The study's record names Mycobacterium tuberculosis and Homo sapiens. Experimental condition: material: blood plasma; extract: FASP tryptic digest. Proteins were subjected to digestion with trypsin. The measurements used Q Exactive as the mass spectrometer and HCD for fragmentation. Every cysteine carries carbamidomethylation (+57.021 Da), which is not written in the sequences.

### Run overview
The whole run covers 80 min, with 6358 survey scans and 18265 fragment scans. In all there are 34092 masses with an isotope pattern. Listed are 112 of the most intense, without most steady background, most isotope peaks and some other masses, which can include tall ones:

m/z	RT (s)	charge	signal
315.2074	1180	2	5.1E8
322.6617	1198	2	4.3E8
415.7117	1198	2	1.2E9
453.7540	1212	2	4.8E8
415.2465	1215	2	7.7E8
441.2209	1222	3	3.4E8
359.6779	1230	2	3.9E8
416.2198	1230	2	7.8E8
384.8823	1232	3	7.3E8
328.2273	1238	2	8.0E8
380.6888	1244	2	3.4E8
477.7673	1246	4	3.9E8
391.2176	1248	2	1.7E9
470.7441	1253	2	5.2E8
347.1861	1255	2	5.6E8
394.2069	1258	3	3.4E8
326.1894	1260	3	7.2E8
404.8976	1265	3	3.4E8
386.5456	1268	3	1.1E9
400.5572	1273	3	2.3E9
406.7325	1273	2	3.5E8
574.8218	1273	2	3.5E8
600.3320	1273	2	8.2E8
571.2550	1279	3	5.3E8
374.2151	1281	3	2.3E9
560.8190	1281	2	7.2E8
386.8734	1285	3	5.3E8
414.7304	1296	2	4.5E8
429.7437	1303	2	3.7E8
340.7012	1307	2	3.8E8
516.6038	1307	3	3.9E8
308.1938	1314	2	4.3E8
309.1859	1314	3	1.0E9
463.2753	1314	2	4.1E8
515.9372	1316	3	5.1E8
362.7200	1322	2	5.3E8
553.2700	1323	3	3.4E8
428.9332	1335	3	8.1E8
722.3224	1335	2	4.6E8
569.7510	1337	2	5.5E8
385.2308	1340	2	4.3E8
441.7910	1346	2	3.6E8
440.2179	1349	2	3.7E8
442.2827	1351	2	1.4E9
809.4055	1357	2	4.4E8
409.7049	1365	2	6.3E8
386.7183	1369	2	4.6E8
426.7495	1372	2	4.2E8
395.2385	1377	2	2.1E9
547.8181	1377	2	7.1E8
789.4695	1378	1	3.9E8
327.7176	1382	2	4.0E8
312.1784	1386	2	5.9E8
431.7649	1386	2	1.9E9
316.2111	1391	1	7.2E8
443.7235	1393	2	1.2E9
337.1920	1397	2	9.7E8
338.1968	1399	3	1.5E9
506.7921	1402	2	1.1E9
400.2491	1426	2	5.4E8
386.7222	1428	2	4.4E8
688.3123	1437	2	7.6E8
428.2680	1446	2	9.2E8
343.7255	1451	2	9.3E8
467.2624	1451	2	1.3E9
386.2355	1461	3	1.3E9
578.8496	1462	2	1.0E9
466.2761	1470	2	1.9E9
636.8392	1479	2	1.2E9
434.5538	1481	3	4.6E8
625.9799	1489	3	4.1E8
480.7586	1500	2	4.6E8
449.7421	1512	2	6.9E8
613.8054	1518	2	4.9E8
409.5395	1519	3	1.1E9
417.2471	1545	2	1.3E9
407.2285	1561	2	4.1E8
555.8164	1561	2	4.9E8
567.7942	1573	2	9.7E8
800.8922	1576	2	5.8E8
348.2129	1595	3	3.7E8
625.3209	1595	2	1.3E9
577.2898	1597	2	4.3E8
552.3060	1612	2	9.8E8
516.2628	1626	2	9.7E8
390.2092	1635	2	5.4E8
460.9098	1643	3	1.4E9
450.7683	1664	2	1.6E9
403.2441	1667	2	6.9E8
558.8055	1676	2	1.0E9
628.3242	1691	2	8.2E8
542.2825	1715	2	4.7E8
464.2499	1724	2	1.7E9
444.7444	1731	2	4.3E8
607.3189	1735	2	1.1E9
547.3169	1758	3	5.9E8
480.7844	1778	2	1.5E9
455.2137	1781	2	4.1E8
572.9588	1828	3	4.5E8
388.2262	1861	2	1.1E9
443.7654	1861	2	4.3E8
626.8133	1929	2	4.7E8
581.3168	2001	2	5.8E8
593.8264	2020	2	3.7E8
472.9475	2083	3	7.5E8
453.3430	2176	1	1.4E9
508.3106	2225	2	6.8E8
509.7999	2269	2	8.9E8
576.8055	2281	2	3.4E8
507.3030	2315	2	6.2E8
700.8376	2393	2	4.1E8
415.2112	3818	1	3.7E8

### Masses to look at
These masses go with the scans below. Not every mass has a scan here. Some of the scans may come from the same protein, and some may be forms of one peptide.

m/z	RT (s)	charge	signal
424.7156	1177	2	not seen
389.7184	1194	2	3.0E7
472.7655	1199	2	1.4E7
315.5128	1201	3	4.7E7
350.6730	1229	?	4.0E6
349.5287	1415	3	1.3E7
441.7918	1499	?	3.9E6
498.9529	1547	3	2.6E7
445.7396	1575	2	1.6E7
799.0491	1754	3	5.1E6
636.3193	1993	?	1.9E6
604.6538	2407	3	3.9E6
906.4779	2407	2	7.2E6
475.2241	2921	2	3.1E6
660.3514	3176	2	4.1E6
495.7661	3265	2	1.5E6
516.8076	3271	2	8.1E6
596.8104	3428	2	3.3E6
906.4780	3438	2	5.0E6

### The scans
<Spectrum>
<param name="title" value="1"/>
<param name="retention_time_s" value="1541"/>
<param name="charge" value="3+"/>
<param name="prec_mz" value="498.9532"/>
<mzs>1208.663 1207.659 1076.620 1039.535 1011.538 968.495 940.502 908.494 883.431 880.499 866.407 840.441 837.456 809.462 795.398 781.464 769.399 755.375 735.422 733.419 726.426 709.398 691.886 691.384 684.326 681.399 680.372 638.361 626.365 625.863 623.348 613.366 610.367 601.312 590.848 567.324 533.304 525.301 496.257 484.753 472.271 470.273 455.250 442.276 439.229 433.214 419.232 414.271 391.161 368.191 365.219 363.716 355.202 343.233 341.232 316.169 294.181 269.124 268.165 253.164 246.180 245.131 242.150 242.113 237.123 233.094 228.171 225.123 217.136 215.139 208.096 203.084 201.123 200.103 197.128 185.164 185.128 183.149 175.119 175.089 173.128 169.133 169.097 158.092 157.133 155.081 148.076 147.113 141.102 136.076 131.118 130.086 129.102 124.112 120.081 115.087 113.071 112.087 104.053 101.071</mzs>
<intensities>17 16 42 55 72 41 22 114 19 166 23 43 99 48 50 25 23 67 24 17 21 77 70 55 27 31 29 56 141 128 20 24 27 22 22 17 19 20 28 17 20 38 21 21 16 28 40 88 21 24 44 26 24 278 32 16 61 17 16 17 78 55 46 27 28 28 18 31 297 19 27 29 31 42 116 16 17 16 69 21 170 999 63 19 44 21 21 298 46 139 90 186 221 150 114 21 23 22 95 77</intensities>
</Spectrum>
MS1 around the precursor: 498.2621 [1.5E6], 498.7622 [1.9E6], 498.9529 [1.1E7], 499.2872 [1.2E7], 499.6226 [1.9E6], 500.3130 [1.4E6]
Leading candidate: LMALREPAAQAPVK (near certain)
Peak identities: Imm-Q 101.071, Imm-M 104.053, Imm-R-NH3 112.087, y1-H2O 129.102, y1-NH3 130.086, y1 147.113, a2 217.136, y2-H2O 228.171, b2 245.131, y2 246.180, int APV 268.165, b3 316.169, int ALR 341.232, y3 343.233, int PAAQ 368.191, y4 414.271, int PAAQA 439.229, int ALRE 470.273, int MALR 472.271, y5-NH3 525.301, y6 613.366, y12(2+) 625.863, y12(2+) M+1 626.365, y13(2+) 691.384, y13(2+) M+1 691.886
Probably mixed in: IQASTMAFK [z=2] - b2 242.150, y2 294.181, y3 365.219, y4 496.257, y7 755.375, y8 883.431

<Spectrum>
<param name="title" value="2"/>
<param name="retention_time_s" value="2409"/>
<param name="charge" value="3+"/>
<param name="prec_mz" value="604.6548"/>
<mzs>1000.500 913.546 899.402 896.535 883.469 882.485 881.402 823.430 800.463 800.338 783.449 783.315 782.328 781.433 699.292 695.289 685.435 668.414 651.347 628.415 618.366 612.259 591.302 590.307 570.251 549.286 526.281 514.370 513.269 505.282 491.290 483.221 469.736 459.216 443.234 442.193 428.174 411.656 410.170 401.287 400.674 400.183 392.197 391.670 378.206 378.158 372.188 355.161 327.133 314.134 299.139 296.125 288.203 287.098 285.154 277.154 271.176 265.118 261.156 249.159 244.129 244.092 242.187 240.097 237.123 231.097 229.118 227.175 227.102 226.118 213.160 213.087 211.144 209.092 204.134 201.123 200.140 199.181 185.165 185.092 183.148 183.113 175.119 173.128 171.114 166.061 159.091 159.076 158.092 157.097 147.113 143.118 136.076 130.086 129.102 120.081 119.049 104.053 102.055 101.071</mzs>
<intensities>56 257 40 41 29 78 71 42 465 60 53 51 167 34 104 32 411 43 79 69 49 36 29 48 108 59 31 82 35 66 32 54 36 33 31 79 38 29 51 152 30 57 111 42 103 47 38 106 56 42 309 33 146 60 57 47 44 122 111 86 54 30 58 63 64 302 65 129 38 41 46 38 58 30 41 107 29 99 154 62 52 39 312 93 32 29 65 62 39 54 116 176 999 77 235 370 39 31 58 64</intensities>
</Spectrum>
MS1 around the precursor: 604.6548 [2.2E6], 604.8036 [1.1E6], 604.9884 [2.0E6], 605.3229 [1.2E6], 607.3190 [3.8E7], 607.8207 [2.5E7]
Leading candidate: SPEQQETVLDGNLIIR (near certain)
Peak identities: Imm-Q 101.071, Imm-E 102.055, a2 157.097, y1-NH3 158.092, y1 175.119, b2 185.092, y2-NH3 271.176, int GNL 285.154, int DGN 287.098, y2 288.203, b3-H2O 296.125, b3 314.134, int PEQ 355.161, int LDGN 400.183, y3 401.287, b4 442.193, int PEQQ 483.221, y4 514.370, b5 570.251, int PEQQE 612.259, y5 628.415, y6-NH3 668.414, y6 685.435, b6 699.292, b7-H2O 782.328, b7-NH3 783.315, b7 800.338, y7 800.463, b8-H2O 881.402, b8 899.402, y8 913.546

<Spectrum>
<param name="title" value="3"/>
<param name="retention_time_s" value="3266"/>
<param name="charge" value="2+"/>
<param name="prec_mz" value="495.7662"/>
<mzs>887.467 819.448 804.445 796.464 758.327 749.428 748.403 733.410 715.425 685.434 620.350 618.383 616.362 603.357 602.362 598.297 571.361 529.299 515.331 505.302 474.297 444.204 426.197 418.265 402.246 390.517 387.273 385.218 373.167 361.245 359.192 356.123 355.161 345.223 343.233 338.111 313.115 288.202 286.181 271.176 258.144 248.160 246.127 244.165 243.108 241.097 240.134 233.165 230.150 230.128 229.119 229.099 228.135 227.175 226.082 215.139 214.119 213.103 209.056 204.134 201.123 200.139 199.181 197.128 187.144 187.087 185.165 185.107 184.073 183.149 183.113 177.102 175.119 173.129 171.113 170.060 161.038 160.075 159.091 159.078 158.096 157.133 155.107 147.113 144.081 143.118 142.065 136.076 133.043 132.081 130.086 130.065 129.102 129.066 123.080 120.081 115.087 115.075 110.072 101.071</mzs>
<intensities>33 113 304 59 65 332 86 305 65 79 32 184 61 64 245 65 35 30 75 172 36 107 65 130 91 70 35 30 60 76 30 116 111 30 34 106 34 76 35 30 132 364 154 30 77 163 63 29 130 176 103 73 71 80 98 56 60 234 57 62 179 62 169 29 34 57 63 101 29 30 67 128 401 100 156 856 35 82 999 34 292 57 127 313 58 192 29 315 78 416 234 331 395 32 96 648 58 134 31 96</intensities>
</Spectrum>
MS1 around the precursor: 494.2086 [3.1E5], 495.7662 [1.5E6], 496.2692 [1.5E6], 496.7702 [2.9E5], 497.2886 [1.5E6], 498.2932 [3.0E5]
Leading candidate: WADLSGITK (near certain)
Peak identities: y1-H2O 129.102, y1-NH3 130.086, y1 147.113, Imm-W 159.091, y4-NH3(2+) 201.123, a2 230.128, y2-H2O 230.150, int LSG-H2O 240.134, y2 248.160, int LSG 258.144, y3-H2O 343.233, int SGIT 359.192, y3 361.245, y4 418.265, y5 505.302, y6 618.383, y7 733.410, y8 804.445

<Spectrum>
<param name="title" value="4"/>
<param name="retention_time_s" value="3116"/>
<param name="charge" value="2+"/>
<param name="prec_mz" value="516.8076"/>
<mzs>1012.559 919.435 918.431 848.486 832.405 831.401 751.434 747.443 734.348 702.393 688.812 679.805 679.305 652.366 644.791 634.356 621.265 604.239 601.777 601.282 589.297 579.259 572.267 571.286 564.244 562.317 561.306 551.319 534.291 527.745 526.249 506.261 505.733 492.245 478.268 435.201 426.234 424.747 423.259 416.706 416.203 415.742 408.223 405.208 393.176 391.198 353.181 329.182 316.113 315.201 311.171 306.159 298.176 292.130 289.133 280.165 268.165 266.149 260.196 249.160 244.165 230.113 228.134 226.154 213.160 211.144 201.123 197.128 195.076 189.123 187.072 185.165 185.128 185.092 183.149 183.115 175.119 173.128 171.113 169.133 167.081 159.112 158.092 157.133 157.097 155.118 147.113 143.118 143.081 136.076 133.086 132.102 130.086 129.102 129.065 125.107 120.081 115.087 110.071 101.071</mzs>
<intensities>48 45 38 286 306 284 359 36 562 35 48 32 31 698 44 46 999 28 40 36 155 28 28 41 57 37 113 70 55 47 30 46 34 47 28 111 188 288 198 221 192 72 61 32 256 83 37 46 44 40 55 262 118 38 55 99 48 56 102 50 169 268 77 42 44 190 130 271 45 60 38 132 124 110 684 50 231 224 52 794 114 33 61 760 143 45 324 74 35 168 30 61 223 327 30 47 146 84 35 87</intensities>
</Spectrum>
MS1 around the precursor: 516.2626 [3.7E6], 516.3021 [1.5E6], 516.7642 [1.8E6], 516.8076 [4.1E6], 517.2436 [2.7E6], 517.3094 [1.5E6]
Leading candidate: AIPVTQYLK (near certain)
Peak identities: Imm-Q 101.071, y1-H2O 129.102, y1-NH3 130.086, Imm-Y 136.076, y1 147.113, a2 157.133, b2 185.128, y2 260.196, int VTQ-H2O 311.171, int VTQ 329.182, int TQY 393.176, y7-H2O(2+) 415.742, y3 423.259, y7(2+) 424.747, int PVTQ 426.234, int VTQY 492.245, int TQYL 506.261, y4-NH3 534.291, y4 551.319, int PVTQY 589.297, y5-H2O 634.356, y5 652.366, y6 751.434, y7 848.486
Probably mixed in: LSPLGEEMR [z=2] - y1 175.119, b2 201.123, b3 298.176, y2 306.159, y3 435.201, y4 564.244, y5 621.265, y6 734.348, y7 831.401, y8 918.431

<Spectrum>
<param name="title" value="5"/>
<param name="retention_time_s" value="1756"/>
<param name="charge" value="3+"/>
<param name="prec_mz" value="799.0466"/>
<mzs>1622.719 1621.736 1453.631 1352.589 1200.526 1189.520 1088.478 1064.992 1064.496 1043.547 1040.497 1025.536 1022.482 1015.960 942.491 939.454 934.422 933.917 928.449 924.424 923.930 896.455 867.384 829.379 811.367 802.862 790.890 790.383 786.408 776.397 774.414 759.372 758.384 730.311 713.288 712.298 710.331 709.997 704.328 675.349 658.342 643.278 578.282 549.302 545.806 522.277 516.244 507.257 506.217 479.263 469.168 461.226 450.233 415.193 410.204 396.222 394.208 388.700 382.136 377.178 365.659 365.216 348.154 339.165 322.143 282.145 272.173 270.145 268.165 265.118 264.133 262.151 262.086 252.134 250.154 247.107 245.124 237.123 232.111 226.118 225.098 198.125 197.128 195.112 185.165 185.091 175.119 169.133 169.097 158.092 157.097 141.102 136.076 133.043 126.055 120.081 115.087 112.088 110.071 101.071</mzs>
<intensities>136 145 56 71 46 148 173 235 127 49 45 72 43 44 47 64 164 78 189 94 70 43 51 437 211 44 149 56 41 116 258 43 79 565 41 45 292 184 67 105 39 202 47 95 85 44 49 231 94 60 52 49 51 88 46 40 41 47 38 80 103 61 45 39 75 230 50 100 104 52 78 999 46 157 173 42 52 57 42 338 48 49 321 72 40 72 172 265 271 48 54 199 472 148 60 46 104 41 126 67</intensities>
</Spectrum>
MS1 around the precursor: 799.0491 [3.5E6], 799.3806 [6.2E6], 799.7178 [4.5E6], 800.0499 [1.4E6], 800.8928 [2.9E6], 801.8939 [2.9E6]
Leading candidate: VPAPPSPQPATYTCVVSHEDSR (near certain)
Peak identities: Imm-Q 101.071, Imm-H 110.071, Imm-R-NH3 112.088, Imm-C(cam) 133.043, Imm-Y 136.076, int PA-CO 141.102, int PS-CO 157.097, y1-NH3 158.092, int PA 169.097, a2 169.133, y1 175.119, int PS 185.091, int PP 195.112, b2 197.128, int PQ-CO 198.125, int SH 225.098, int PQ 226.118, int TY-CO 237.123, y2-NH3 245.124, int TY-H2O 247.107, b3-H2O 250.154, int PAT-H2O 252.134, int TC 262.086, y2 262.151, int PPS-H2O 264.133, int TY 265.118, b3 268.165, int PAT 270.145, int PPS 282.145, y5(2+) 322.143, b4 365.216, y6(2+) 365.659, y3 377.178, int HED 382.136, int PQPA 394.208, int PSPQ 410.204, y7(2+) 415.193, int PAPPS 450.233, int SHED 469.168, y4 506.217, int PPSPQ 507.257, b6 549.302, y5 643.278, y19(3+) 709.997, y19(3+) M+1 710.331, y6-H2O 712.298, y6-NH3 713.288, y6 730.311, b8 774.414, y14(2+) 811.367, y7 829.379, y16(2+) 923.930, y16(2+) M+1 924.424, y8 928.449, y18(2+) 1015.960, b11-H2O 1025.536, b11 1043.547, y19(2+) 1064.496, y19(2+) M+1 1064.992, y9 1088.478, y10 1189.520, y11 1352.589, y12 1453.631, y14 1621.736

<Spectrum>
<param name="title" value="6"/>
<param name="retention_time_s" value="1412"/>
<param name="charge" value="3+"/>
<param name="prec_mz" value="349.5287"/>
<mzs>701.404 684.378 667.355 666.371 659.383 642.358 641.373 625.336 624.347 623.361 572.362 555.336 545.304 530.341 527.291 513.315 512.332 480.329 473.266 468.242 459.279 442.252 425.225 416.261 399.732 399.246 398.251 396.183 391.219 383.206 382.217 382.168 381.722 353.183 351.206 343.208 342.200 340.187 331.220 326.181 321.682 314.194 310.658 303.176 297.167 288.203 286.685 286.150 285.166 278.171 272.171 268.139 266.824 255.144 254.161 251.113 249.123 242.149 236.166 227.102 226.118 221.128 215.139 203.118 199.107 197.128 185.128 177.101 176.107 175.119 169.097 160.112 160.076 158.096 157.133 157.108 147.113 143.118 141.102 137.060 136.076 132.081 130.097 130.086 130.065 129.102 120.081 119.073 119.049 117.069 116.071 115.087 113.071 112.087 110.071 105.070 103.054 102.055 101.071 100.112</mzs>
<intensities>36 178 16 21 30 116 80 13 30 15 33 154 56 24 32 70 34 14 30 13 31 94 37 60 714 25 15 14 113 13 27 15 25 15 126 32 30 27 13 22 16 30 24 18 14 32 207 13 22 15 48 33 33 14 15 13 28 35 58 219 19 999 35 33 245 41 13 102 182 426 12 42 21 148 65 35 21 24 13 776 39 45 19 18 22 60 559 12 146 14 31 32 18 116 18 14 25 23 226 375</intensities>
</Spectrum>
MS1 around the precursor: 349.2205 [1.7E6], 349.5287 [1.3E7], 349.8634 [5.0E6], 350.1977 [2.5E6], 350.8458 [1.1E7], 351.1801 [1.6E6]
Leading candidate: TFPEIQRR (near certain)
Peak identities: Imm-Q 101.071, Imm-E 102.055, Imm-R-NH3 112.087, Imm-F 120.081, y1-H2O 157.108, y1 175.119, int PE-CO 199.107, a2 221.128, int PE 227.102, int IQ 242.149, b2 249.123, y6(3+) 266.824, y4-NH3(2+) 278.171, int QR 285.166, y4(2+) 286.685, y2-NH3 314.194, y2 331.220, int PEI 340.187, y5-H2O(2+) 342.200, y5(2+) 351.206, y6-NH3(2+) 391.219, int IQR 398.251, y6(2+) 399.732, y3-NH3 442.252, y3 459.279, int PEIQ 468.242, y7(2+) 473.266, int EIQR 527.291, y4-NH3 555.336, y4 572.362, int PEIQR 624.347, y5-NH3 684.378, y5 701.404

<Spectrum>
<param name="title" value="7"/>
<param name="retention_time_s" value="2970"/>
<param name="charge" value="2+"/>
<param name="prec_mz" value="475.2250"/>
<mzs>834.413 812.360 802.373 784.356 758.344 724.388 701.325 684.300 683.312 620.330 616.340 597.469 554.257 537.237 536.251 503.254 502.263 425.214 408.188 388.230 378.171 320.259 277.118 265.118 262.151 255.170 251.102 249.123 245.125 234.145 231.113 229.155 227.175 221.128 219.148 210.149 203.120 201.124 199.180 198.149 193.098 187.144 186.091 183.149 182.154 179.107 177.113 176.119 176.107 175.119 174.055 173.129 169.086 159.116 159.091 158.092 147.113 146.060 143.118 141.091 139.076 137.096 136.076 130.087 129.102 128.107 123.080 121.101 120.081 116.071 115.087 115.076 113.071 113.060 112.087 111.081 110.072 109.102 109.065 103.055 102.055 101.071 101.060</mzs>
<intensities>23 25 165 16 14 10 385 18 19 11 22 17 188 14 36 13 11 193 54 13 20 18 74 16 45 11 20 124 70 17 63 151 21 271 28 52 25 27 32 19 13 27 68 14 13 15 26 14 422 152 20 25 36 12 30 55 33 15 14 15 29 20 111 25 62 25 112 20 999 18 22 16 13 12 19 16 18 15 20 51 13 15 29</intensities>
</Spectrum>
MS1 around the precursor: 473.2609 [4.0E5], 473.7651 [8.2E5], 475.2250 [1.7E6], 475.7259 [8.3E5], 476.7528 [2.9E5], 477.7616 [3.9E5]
Leading candidate: FTFEYSR (near certain)
Peak identities: Imm-E 102.055, Imm-R-NH3 112.087, Imm-F 120.081, Imm-Y 136.076, y1-NH3 158.092, y1 175.119, a2 221.128, b2-H2O 231.113, y2-NH3 245.125, b2 249.123, int YS 251.102, y2 262.151, int FE 277.118, y3-NH3 408.188, y3 425.214, y4-H2O 536.251, y4 554.257, y5-H2O 683.312, y5-NH3 684.300, y5 701.325, y6-H2O 784.356, y6 802.373

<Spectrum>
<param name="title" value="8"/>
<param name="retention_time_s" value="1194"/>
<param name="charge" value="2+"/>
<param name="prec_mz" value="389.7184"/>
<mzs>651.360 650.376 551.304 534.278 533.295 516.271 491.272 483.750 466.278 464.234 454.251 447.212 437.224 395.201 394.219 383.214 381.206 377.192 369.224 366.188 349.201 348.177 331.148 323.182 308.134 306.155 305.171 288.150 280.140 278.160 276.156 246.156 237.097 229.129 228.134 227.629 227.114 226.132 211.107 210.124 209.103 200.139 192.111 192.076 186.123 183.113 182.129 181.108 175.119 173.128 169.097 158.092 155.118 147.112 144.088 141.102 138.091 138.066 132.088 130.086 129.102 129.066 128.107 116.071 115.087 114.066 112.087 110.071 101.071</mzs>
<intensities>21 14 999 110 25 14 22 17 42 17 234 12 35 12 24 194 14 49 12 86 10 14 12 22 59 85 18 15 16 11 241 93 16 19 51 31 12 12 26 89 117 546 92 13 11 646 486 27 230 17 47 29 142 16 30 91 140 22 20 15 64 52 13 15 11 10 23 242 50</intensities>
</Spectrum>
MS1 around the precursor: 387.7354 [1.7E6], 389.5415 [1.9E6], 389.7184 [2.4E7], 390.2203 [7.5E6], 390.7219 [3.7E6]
Leading candidate: QVPAHAR (near certain)
Peak identities: a1 101.071, Imm-H 110.071, Imm-R-NH3 112.087, int PA-CO 141.102, y1-NH3 158.092, int PA 169.097, y1 175.119, int AH-CO 181.108, a2 200.139, int AH 209.103, b2-H2O 210.124, b2-NH3 211.107, y4(2+) 227.629, b2 228.134, y2-NH3 229.129, y2 246.156, y5(2+) 276.156, int AHA 280.140, int PAH 306.155, y3-NH3 366.188, int PAHA 377.192, precursor-NH3(2+) 381.206, y3 383.214, y4-NH3 437.224, y4 454.251, y5-NH3 534.278, y5 551.304, y6 650.376

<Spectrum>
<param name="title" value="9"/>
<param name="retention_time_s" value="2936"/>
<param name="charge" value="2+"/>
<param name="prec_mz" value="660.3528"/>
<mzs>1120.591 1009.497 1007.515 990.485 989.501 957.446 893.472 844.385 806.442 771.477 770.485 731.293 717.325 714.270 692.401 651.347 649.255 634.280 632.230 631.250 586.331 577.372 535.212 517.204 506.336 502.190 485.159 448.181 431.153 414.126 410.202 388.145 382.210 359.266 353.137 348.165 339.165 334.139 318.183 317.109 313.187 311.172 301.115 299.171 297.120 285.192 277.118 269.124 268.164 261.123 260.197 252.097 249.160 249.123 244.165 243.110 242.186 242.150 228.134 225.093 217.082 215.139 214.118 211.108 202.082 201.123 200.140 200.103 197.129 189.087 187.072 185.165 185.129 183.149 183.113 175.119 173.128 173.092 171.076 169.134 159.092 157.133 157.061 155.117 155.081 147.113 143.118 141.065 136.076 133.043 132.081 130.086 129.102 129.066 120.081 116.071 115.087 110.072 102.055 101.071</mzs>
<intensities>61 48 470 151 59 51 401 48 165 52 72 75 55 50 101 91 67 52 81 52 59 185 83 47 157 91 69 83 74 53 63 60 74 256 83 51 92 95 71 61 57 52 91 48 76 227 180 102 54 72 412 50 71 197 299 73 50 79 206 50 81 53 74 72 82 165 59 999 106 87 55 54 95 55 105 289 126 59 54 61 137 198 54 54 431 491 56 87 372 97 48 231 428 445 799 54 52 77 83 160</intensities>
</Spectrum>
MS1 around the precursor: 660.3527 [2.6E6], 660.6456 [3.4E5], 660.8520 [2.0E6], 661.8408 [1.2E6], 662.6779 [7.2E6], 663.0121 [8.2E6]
Leading candidate: AGALNSNDAFVLK (near certain)
Peak identities: a2 101.071, Imm-F 120.081, b2 129.066, y1-H2O 129.102, y1-NH3 130.086, y1 147.113, int AL-CO 157.133, int AL 185.129, int DA 187.072, b3 200.103, int LN-CO 200.140, int NS 202.082, int LN 228.134, int GAL 242.150, y2-H2O 242.186, y2 260.197, a4 285.192, int ALN 299.171, int NDA 301.115, b4 313.187, int SND 317.109, int AFV 318.183, int DAF 334.139, y3 359.266, int SNDA 388.145, b5-NH3 410.202, int NSND 431.153, int NDAF 448.181, y4 506.336, y5 577.372, precursor-H2O(2+) 651.347, y6 692.401, y7 806.442, y8 893.472, y9-H2O 989.501, y9-NH3 990.485, y9 1007.515, y10 1120.591

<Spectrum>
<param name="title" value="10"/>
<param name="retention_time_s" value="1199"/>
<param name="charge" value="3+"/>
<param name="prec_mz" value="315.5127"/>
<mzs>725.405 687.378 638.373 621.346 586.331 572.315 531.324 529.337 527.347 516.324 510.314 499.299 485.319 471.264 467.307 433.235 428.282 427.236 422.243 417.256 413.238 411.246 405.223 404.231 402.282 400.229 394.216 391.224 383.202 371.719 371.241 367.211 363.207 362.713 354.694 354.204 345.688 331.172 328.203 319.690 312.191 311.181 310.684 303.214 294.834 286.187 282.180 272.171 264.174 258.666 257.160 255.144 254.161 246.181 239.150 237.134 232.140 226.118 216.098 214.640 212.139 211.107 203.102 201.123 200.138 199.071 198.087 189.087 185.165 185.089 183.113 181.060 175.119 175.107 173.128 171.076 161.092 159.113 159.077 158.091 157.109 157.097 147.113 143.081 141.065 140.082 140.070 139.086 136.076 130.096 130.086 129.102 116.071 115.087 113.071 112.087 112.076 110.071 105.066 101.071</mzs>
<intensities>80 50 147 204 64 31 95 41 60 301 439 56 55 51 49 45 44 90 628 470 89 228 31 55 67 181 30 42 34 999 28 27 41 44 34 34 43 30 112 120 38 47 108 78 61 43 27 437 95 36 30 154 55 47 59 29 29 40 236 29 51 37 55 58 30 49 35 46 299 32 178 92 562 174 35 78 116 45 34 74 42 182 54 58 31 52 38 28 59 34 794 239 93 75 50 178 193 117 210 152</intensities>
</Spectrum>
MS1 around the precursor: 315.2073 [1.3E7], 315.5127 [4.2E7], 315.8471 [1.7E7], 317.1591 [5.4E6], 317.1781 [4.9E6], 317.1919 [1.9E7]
Leading candidate: TTSQVRPR (near certain)
Peak identities: Imm-Q 101.071, Imm-R-NH3 112.087, y1-H2O 157.109, y1-NH3 158.091, a2 175.107, y1 175.119, b2-H2O 185.089, b2 203.102, y3(2+) 214.640, y2-H2O 254.161, y2-NH3 255.144, y4(2+) 264.174, y2 272.171, y5-NH3(2+) 319.690, y5(2+) 328.203, y6-H2O(2+) 362.713, y6-NH3(2+) 363.207, y6(2+) 371.719, y3-NH3 411.246, y7-H2O(2+) 413.238, y7(2+) 422.243, int SQVR 471.264, y4-NH3 510.314, y5-NH3 638.373, y6-NH3 725.405

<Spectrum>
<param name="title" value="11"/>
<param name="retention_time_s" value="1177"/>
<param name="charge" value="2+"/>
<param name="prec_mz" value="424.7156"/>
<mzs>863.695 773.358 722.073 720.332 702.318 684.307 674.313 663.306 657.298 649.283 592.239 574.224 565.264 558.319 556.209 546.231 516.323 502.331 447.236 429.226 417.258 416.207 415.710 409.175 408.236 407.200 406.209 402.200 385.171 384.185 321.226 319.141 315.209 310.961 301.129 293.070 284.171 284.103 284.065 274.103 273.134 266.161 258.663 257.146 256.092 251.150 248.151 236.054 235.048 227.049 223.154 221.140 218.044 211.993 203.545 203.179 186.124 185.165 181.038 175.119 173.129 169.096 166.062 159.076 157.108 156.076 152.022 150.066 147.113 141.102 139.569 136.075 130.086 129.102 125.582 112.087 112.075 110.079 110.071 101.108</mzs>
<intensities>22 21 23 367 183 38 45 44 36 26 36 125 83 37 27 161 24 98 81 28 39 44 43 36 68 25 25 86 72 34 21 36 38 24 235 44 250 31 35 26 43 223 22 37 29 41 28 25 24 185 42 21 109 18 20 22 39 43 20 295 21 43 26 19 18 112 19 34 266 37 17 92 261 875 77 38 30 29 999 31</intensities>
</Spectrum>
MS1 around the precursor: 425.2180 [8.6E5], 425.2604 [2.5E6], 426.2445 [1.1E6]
Leading candidate: KGTDYHK (near certain)
Peak identities: a1 101.108, Imm-H 110.071, y1-H2O 129.102, y1-NH3 130.086, Imm-Y 136.075, y1 147.113, int GT 159.076, b2-NH3 169.096, b2 186.124, int GTD-H2O 256.092, y2-H2O 266.161, int YH-CO 273.134, int GTD 274.103, y2 284.171, int YH 301.129, b4-H2O 384.185, b4-NH3 385.171, b4 402.200, precursor-H2O(2+) 415.710, precursor-NH3(2+) 416.207, y3-H2O 429.226, y3 447.236, b5 565.264, y5 663.306, b6-H2O 684.307, b6 702.318, y6 720.332

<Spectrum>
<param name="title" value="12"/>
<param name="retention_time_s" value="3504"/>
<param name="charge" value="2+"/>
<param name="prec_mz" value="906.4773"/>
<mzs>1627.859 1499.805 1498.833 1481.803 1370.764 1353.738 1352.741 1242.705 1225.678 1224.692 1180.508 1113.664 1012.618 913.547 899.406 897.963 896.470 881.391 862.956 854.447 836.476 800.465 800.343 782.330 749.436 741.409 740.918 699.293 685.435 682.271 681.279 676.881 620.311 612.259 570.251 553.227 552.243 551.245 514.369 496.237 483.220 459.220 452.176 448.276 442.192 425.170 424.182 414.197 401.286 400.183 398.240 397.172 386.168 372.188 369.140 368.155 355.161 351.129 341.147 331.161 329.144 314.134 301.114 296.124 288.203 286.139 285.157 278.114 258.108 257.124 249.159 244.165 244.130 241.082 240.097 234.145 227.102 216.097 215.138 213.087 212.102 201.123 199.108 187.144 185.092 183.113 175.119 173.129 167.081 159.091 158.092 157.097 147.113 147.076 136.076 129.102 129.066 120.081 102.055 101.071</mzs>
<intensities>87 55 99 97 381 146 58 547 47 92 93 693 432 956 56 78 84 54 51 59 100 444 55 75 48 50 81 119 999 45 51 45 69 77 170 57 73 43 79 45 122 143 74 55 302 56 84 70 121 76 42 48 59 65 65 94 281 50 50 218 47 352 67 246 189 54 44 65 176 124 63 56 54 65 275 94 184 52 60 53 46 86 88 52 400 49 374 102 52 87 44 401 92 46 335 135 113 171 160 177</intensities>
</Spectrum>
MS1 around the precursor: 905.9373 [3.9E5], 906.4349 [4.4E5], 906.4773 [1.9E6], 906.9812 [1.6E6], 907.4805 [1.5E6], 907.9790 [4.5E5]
Same neutral mass as scan 2, at another charge, but 18 min later. The peaks in common include scan 2's b8, y1, y2, y3, y4, y6, y7 and y8.
Leading candidate: SPEQQETVLDGNLIIR (near certain)
Peak identities: Imm-Q 101.071, Imm-E 102.055, a2 157.097, y1-NH3 158.092, b2-H2O 167.081, int TV-CO 173.129, y1 175.119, int TV-H2O 183.113, b2 185.092, int PE-CO 199.108, int TV 201.123, int PE 227.102, int EQ-H2O 240.097, int QQ 257.124, int EQ 258.108, int GNL 285.157, a3 286.139, y2 288.203, b3-H2O 296.124, b3 314.134, int PEQ 355.161, int EQQ-H2O 368.155, int EQQ 386.168, int GNLI 398.240, y3 401.286, a4 414.197, b4-H2O 424.182, b4-NH3 425.170, b4 442.192, y8-H2O(2+) 448.276, int PEQQ 483.220, y4 514.369, b5-H2O 552.243, b5-NH3 553.227, b5 570.251, int PEQQE 612.259, y12-H2O(2+) 676.881, b6-H2O 681.279, b6-NH3 682.271, y6 685.435, b6 699.293, y13-H2O(2+) 740.918, y13-NH3(2+) 741.409, b7-H2O 782.330, b7 800.343, y7 800.465, y15-NH3(2+) 854.447, y15(2+) 862.956, b8-H2O 881.391, precursor-NH3(2+) 897.963, b8 899.406, y8 913.547, y9 1012.618, y10 1113.664, y11-H2O 1224.692, y11-NH3 1225.678, y11 1242.705, y12-H2O 1352.741, y12-NH3 1353.738, y12 1370.764, y13-NH3 1481.803, y13 1498.833, y14 1627.859
Probably mixed in: VDNALQSGNSQESVTEQDSKDSTYSLSSTLTLSK [z=4] - y1 147.113, y2 234.145, b3 329.144, b4 400.183, y7 749.436, y8 836.476

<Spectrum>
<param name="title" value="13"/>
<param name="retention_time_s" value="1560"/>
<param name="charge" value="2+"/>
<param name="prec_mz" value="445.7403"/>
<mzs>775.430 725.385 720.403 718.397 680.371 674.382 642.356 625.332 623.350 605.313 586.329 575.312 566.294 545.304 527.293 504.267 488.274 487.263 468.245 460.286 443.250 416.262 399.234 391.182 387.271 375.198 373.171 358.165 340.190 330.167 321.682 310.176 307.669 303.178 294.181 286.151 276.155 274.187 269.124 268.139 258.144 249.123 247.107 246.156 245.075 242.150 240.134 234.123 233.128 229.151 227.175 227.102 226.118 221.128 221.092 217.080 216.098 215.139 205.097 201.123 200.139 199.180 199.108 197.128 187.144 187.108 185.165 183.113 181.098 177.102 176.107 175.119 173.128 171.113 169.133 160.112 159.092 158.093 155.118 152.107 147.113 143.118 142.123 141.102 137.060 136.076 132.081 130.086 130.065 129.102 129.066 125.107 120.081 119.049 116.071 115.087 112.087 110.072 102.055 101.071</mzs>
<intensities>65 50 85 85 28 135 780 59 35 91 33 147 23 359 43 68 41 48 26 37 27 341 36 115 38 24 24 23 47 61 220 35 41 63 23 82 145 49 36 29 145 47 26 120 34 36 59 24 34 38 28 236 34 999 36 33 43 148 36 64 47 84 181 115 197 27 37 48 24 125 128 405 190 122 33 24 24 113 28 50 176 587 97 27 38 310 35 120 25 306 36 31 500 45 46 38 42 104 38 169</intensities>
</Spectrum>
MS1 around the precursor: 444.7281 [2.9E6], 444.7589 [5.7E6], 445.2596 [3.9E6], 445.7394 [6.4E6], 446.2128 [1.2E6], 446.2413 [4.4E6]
Against scan 6, the neutral mass is about 156.10 Da lighter. Recurring here: scan 6's b2 and y1. Moved by the same mass, divided by the ion's charge: scan 6's y3 to 303.178 (y2 here), y4 to 416.262 (y3 here), y5 to 545.304 (y4 here), y6(2+) to 321.682 (y5(2+) here).
Leading candidate: TFPEIQR (near certain)
Peak identities: Imm-Q 101.071, Imm-E 102.055, Imm-R-NH3 112.087, Imm-F 120.081, y1-NH3 158.093, y1 175.119, a2 221.128, b2 249.123, y2-NH3 286.151, y2 303.178, y5(2+) 321.682, y3-NH3 399.234, y3 416.262, int PEIQ 468.245, y4-H2O 527.293, y4 545.304, y5-NH3 625.332, y5 642.356
Probably mixed in: AVLTIDEK [z=2] - y1 147.113, b2 171.113, y2 276.155, y3 391.182, y4 504.267, y5 605.313, y6 718.397

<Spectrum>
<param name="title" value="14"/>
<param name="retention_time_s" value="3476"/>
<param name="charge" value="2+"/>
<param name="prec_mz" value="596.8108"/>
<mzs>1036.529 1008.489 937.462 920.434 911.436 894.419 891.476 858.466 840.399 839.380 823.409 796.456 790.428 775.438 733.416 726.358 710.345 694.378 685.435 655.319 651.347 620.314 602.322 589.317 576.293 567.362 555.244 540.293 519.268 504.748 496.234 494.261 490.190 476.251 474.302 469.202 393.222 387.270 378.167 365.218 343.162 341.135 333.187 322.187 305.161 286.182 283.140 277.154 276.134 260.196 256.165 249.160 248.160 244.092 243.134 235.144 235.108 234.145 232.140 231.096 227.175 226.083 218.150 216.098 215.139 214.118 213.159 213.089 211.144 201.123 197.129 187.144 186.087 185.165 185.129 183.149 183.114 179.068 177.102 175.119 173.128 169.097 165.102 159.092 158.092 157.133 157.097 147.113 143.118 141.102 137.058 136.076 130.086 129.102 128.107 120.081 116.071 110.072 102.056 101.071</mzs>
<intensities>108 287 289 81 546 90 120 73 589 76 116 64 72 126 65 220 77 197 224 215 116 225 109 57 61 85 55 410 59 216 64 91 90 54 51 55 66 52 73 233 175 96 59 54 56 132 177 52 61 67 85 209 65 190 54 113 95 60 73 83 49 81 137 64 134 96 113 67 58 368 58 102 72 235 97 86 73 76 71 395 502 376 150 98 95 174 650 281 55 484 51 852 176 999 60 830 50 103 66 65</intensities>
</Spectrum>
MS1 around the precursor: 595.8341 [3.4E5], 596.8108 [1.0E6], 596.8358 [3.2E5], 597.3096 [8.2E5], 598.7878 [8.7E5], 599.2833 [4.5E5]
Leading candidate: IAPANADFAFR (near certain)
Peak identities: Imm-F 120.081, a2 157.133, y1-NH3 158.092, y1 175.119, b2 185.129, int PAN 283.140, y2-NH3 305.161, y2 322.187, y3 393.222, int PANAD 469.202, y9-NH3(2+) 496.234, y9(2+) 504.748, y4 540.293, y5 655.319, y6 726.358, y7 840.399, y8 911.436, y9 1008.489

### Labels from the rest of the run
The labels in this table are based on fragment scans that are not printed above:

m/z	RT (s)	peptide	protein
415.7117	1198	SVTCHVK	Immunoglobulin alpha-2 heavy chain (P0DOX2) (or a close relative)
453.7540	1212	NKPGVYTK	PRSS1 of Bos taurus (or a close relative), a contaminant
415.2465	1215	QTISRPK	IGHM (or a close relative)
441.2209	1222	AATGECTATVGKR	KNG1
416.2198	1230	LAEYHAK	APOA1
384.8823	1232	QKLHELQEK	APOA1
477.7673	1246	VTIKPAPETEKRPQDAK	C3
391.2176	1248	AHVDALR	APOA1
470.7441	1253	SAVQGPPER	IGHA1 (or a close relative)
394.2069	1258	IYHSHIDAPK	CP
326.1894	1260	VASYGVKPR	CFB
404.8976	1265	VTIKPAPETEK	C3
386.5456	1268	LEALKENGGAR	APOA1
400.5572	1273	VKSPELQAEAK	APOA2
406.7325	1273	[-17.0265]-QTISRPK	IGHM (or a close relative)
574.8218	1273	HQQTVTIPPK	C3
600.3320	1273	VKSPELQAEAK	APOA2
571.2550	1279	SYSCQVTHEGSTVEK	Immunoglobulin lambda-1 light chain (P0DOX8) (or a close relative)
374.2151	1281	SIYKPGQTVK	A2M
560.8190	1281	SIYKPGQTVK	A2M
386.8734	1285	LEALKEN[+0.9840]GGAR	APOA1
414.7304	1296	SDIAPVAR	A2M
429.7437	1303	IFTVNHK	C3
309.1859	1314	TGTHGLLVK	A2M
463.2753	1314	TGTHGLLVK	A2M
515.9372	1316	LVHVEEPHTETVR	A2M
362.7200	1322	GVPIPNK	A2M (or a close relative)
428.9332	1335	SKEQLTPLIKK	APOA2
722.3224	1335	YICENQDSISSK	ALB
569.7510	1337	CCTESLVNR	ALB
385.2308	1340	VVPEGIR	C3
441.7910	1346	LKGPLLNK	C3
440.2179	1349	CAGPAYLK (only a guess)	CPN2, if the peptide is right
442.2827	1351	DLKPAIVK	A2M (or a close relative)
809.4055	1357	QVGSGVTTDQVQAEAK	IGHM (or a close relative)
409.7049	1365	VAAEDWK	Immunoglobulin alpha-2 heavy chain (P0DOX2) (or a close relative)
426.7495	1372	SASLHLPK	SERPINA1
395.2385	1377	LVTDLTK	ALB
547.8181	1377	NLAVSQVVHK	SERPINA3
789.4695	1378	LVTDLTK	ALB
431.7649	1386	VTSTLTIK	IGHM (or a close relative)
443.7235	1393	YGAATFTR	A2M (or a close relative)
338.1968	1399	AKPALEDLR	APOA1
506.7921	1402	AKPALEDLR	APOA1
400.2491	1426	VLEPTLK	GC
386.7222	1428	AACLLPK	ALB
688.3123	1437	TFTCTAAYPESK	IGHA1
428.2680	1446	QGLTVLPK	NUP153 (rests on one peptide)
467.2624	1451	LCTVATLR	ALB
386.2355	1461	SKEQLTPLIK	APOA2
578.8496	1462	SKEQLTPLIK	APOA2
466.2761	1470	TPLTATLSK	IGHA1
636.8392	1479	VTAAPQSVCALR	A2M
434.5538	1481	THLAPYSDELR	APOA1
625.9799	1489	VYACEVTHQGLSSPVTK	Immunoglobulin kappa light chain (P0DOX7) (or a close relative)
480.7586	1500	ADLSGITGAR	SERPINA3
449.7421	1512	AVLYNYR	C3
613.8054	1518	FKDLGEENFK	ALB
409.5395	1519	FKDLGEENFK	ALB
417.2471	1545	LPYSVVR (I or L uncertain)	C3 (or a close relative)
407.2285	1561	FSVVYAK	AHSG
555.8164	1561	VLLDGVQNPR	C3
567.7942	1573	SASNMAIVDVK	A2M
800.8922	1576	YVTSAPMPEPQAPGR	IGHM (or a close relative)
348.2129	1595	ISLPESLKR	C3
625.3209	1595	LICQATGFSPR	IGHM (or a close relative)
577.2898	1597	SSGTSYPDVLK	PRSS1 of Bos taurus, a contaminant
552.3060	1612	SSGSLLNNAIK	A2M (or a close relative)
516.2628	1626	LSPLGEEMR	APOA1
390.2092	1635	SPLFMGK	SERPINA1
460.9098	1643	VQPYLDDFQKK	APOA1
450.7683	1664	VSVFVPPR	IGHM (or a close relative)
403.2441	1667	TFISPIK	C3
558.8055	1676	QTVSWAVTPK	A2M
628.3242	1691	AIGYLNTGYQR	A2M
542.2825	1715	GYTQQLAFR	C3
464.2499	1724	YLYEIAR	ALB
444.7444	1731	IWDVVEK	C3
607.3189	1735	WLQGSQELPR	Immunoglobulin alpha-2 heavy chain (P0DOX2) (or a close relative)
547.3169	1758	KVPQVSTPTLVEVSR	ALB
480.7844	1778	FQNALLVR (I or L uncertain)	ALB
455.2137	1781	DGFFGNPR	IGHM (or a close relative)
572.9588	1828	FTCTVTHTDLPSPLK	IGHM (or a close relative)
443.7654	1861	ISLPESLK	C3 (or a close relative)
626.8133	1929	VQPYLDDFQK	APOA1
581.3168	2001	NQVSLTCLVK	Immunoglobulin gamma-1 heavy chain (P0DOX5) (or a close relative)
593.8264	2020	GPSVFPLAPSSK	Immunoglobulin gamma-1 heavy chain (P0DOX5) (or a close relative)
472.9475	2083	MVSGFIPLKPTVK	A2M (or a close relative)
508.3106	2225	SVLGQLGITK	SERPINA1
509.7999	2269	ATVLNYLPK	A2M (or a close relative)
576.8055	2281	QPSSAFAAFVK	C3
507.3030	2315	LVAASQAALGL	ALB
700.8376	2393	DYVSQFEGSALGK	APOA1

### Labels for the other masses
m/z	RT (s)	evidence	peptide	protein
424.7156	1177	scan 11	KGTDYHK	CFB
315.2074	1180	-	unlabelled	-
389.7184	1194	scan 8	QVPAHAR	CFB
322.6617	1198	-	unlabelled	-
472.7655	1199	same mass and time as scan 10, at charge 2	TTSQVRPR	PF4V1 (or a close relative)
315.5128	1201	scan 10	TTSQVRPR	PF4V1 (or a close relative)
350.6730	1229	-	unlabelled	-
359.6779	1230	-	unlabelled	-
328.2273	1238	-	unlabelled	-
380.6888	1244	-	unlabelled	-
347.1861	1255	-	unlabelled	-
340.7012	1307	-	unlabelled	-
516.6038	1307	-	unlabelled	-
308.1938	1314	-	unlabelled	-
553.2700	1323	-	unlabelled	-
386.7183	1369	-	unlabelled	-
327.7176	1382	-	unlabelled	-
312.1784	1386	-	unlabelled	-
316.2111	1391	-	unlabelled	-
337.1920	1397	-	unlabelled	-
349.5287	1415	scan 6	TFPEIQRR	Immunoglobulin delta heavy chain (P0DOX3) (or a close relative)
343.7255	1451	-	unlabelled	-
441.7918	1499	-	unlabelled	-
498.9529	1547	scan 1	LMALREPAAQAPVK	Immunoglobulin delta heavy chain (P0DOX3) (or a close relative)
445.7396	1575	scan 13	TFPEIQR	Immunoglobulin delta heavy chain (P0DOX3) (or a close relative)
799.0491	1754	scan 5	VPAPPSPQPATYTCVVSHEDSR	Immunoglobulin delta heavy chain (P0DOX3) (or a close relative)
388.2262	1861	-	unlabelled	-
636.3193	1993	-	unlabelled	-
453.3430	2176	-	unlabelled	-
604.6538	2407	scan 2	SPEQQETVLDGNLIIR	ITIH4
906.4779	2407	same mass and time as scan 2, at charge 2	SPEQQETVLDGNLIIR	ITIH4
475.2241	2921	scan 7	FTFEYSR	AFM
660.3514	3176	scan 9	AGALNSNDAFVLK	GSN
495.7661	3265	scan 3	WADLSGITK	SERPINA4
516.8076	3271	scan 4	AIPVTQYLK	AFM
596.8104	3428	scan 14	IAPANADFAFR	SERPINA4
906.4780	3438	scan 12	SPEQQETVLDGNLIIR	ITIH4
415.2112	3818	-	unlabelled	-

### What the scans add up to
- Scans 1, 5, 6 and 13: 4 peptides of Immunoglobulin delta heavy chain (P0DOX3). These scans cover residues 182-189, 390-403 and 471-492 of its 512 residues. Each could also come from a close relative.
- Scans 3 and 14: 2 peptides of Kallistatin (SERPINA4, P29622). These scans cover residues 51-61 and 345-353 of its 427 residues.
- Scans 4 and 7: 2 peptides of Afamin (AFM, P43652). These scans cover residues 206-214 and 354-360 of its 599 residues.
- Scans 8 and 11: 2 peptides of Complement factor B (CFB, P00751). These scans cover residues 486-492 and 733-739 of its 764 residues.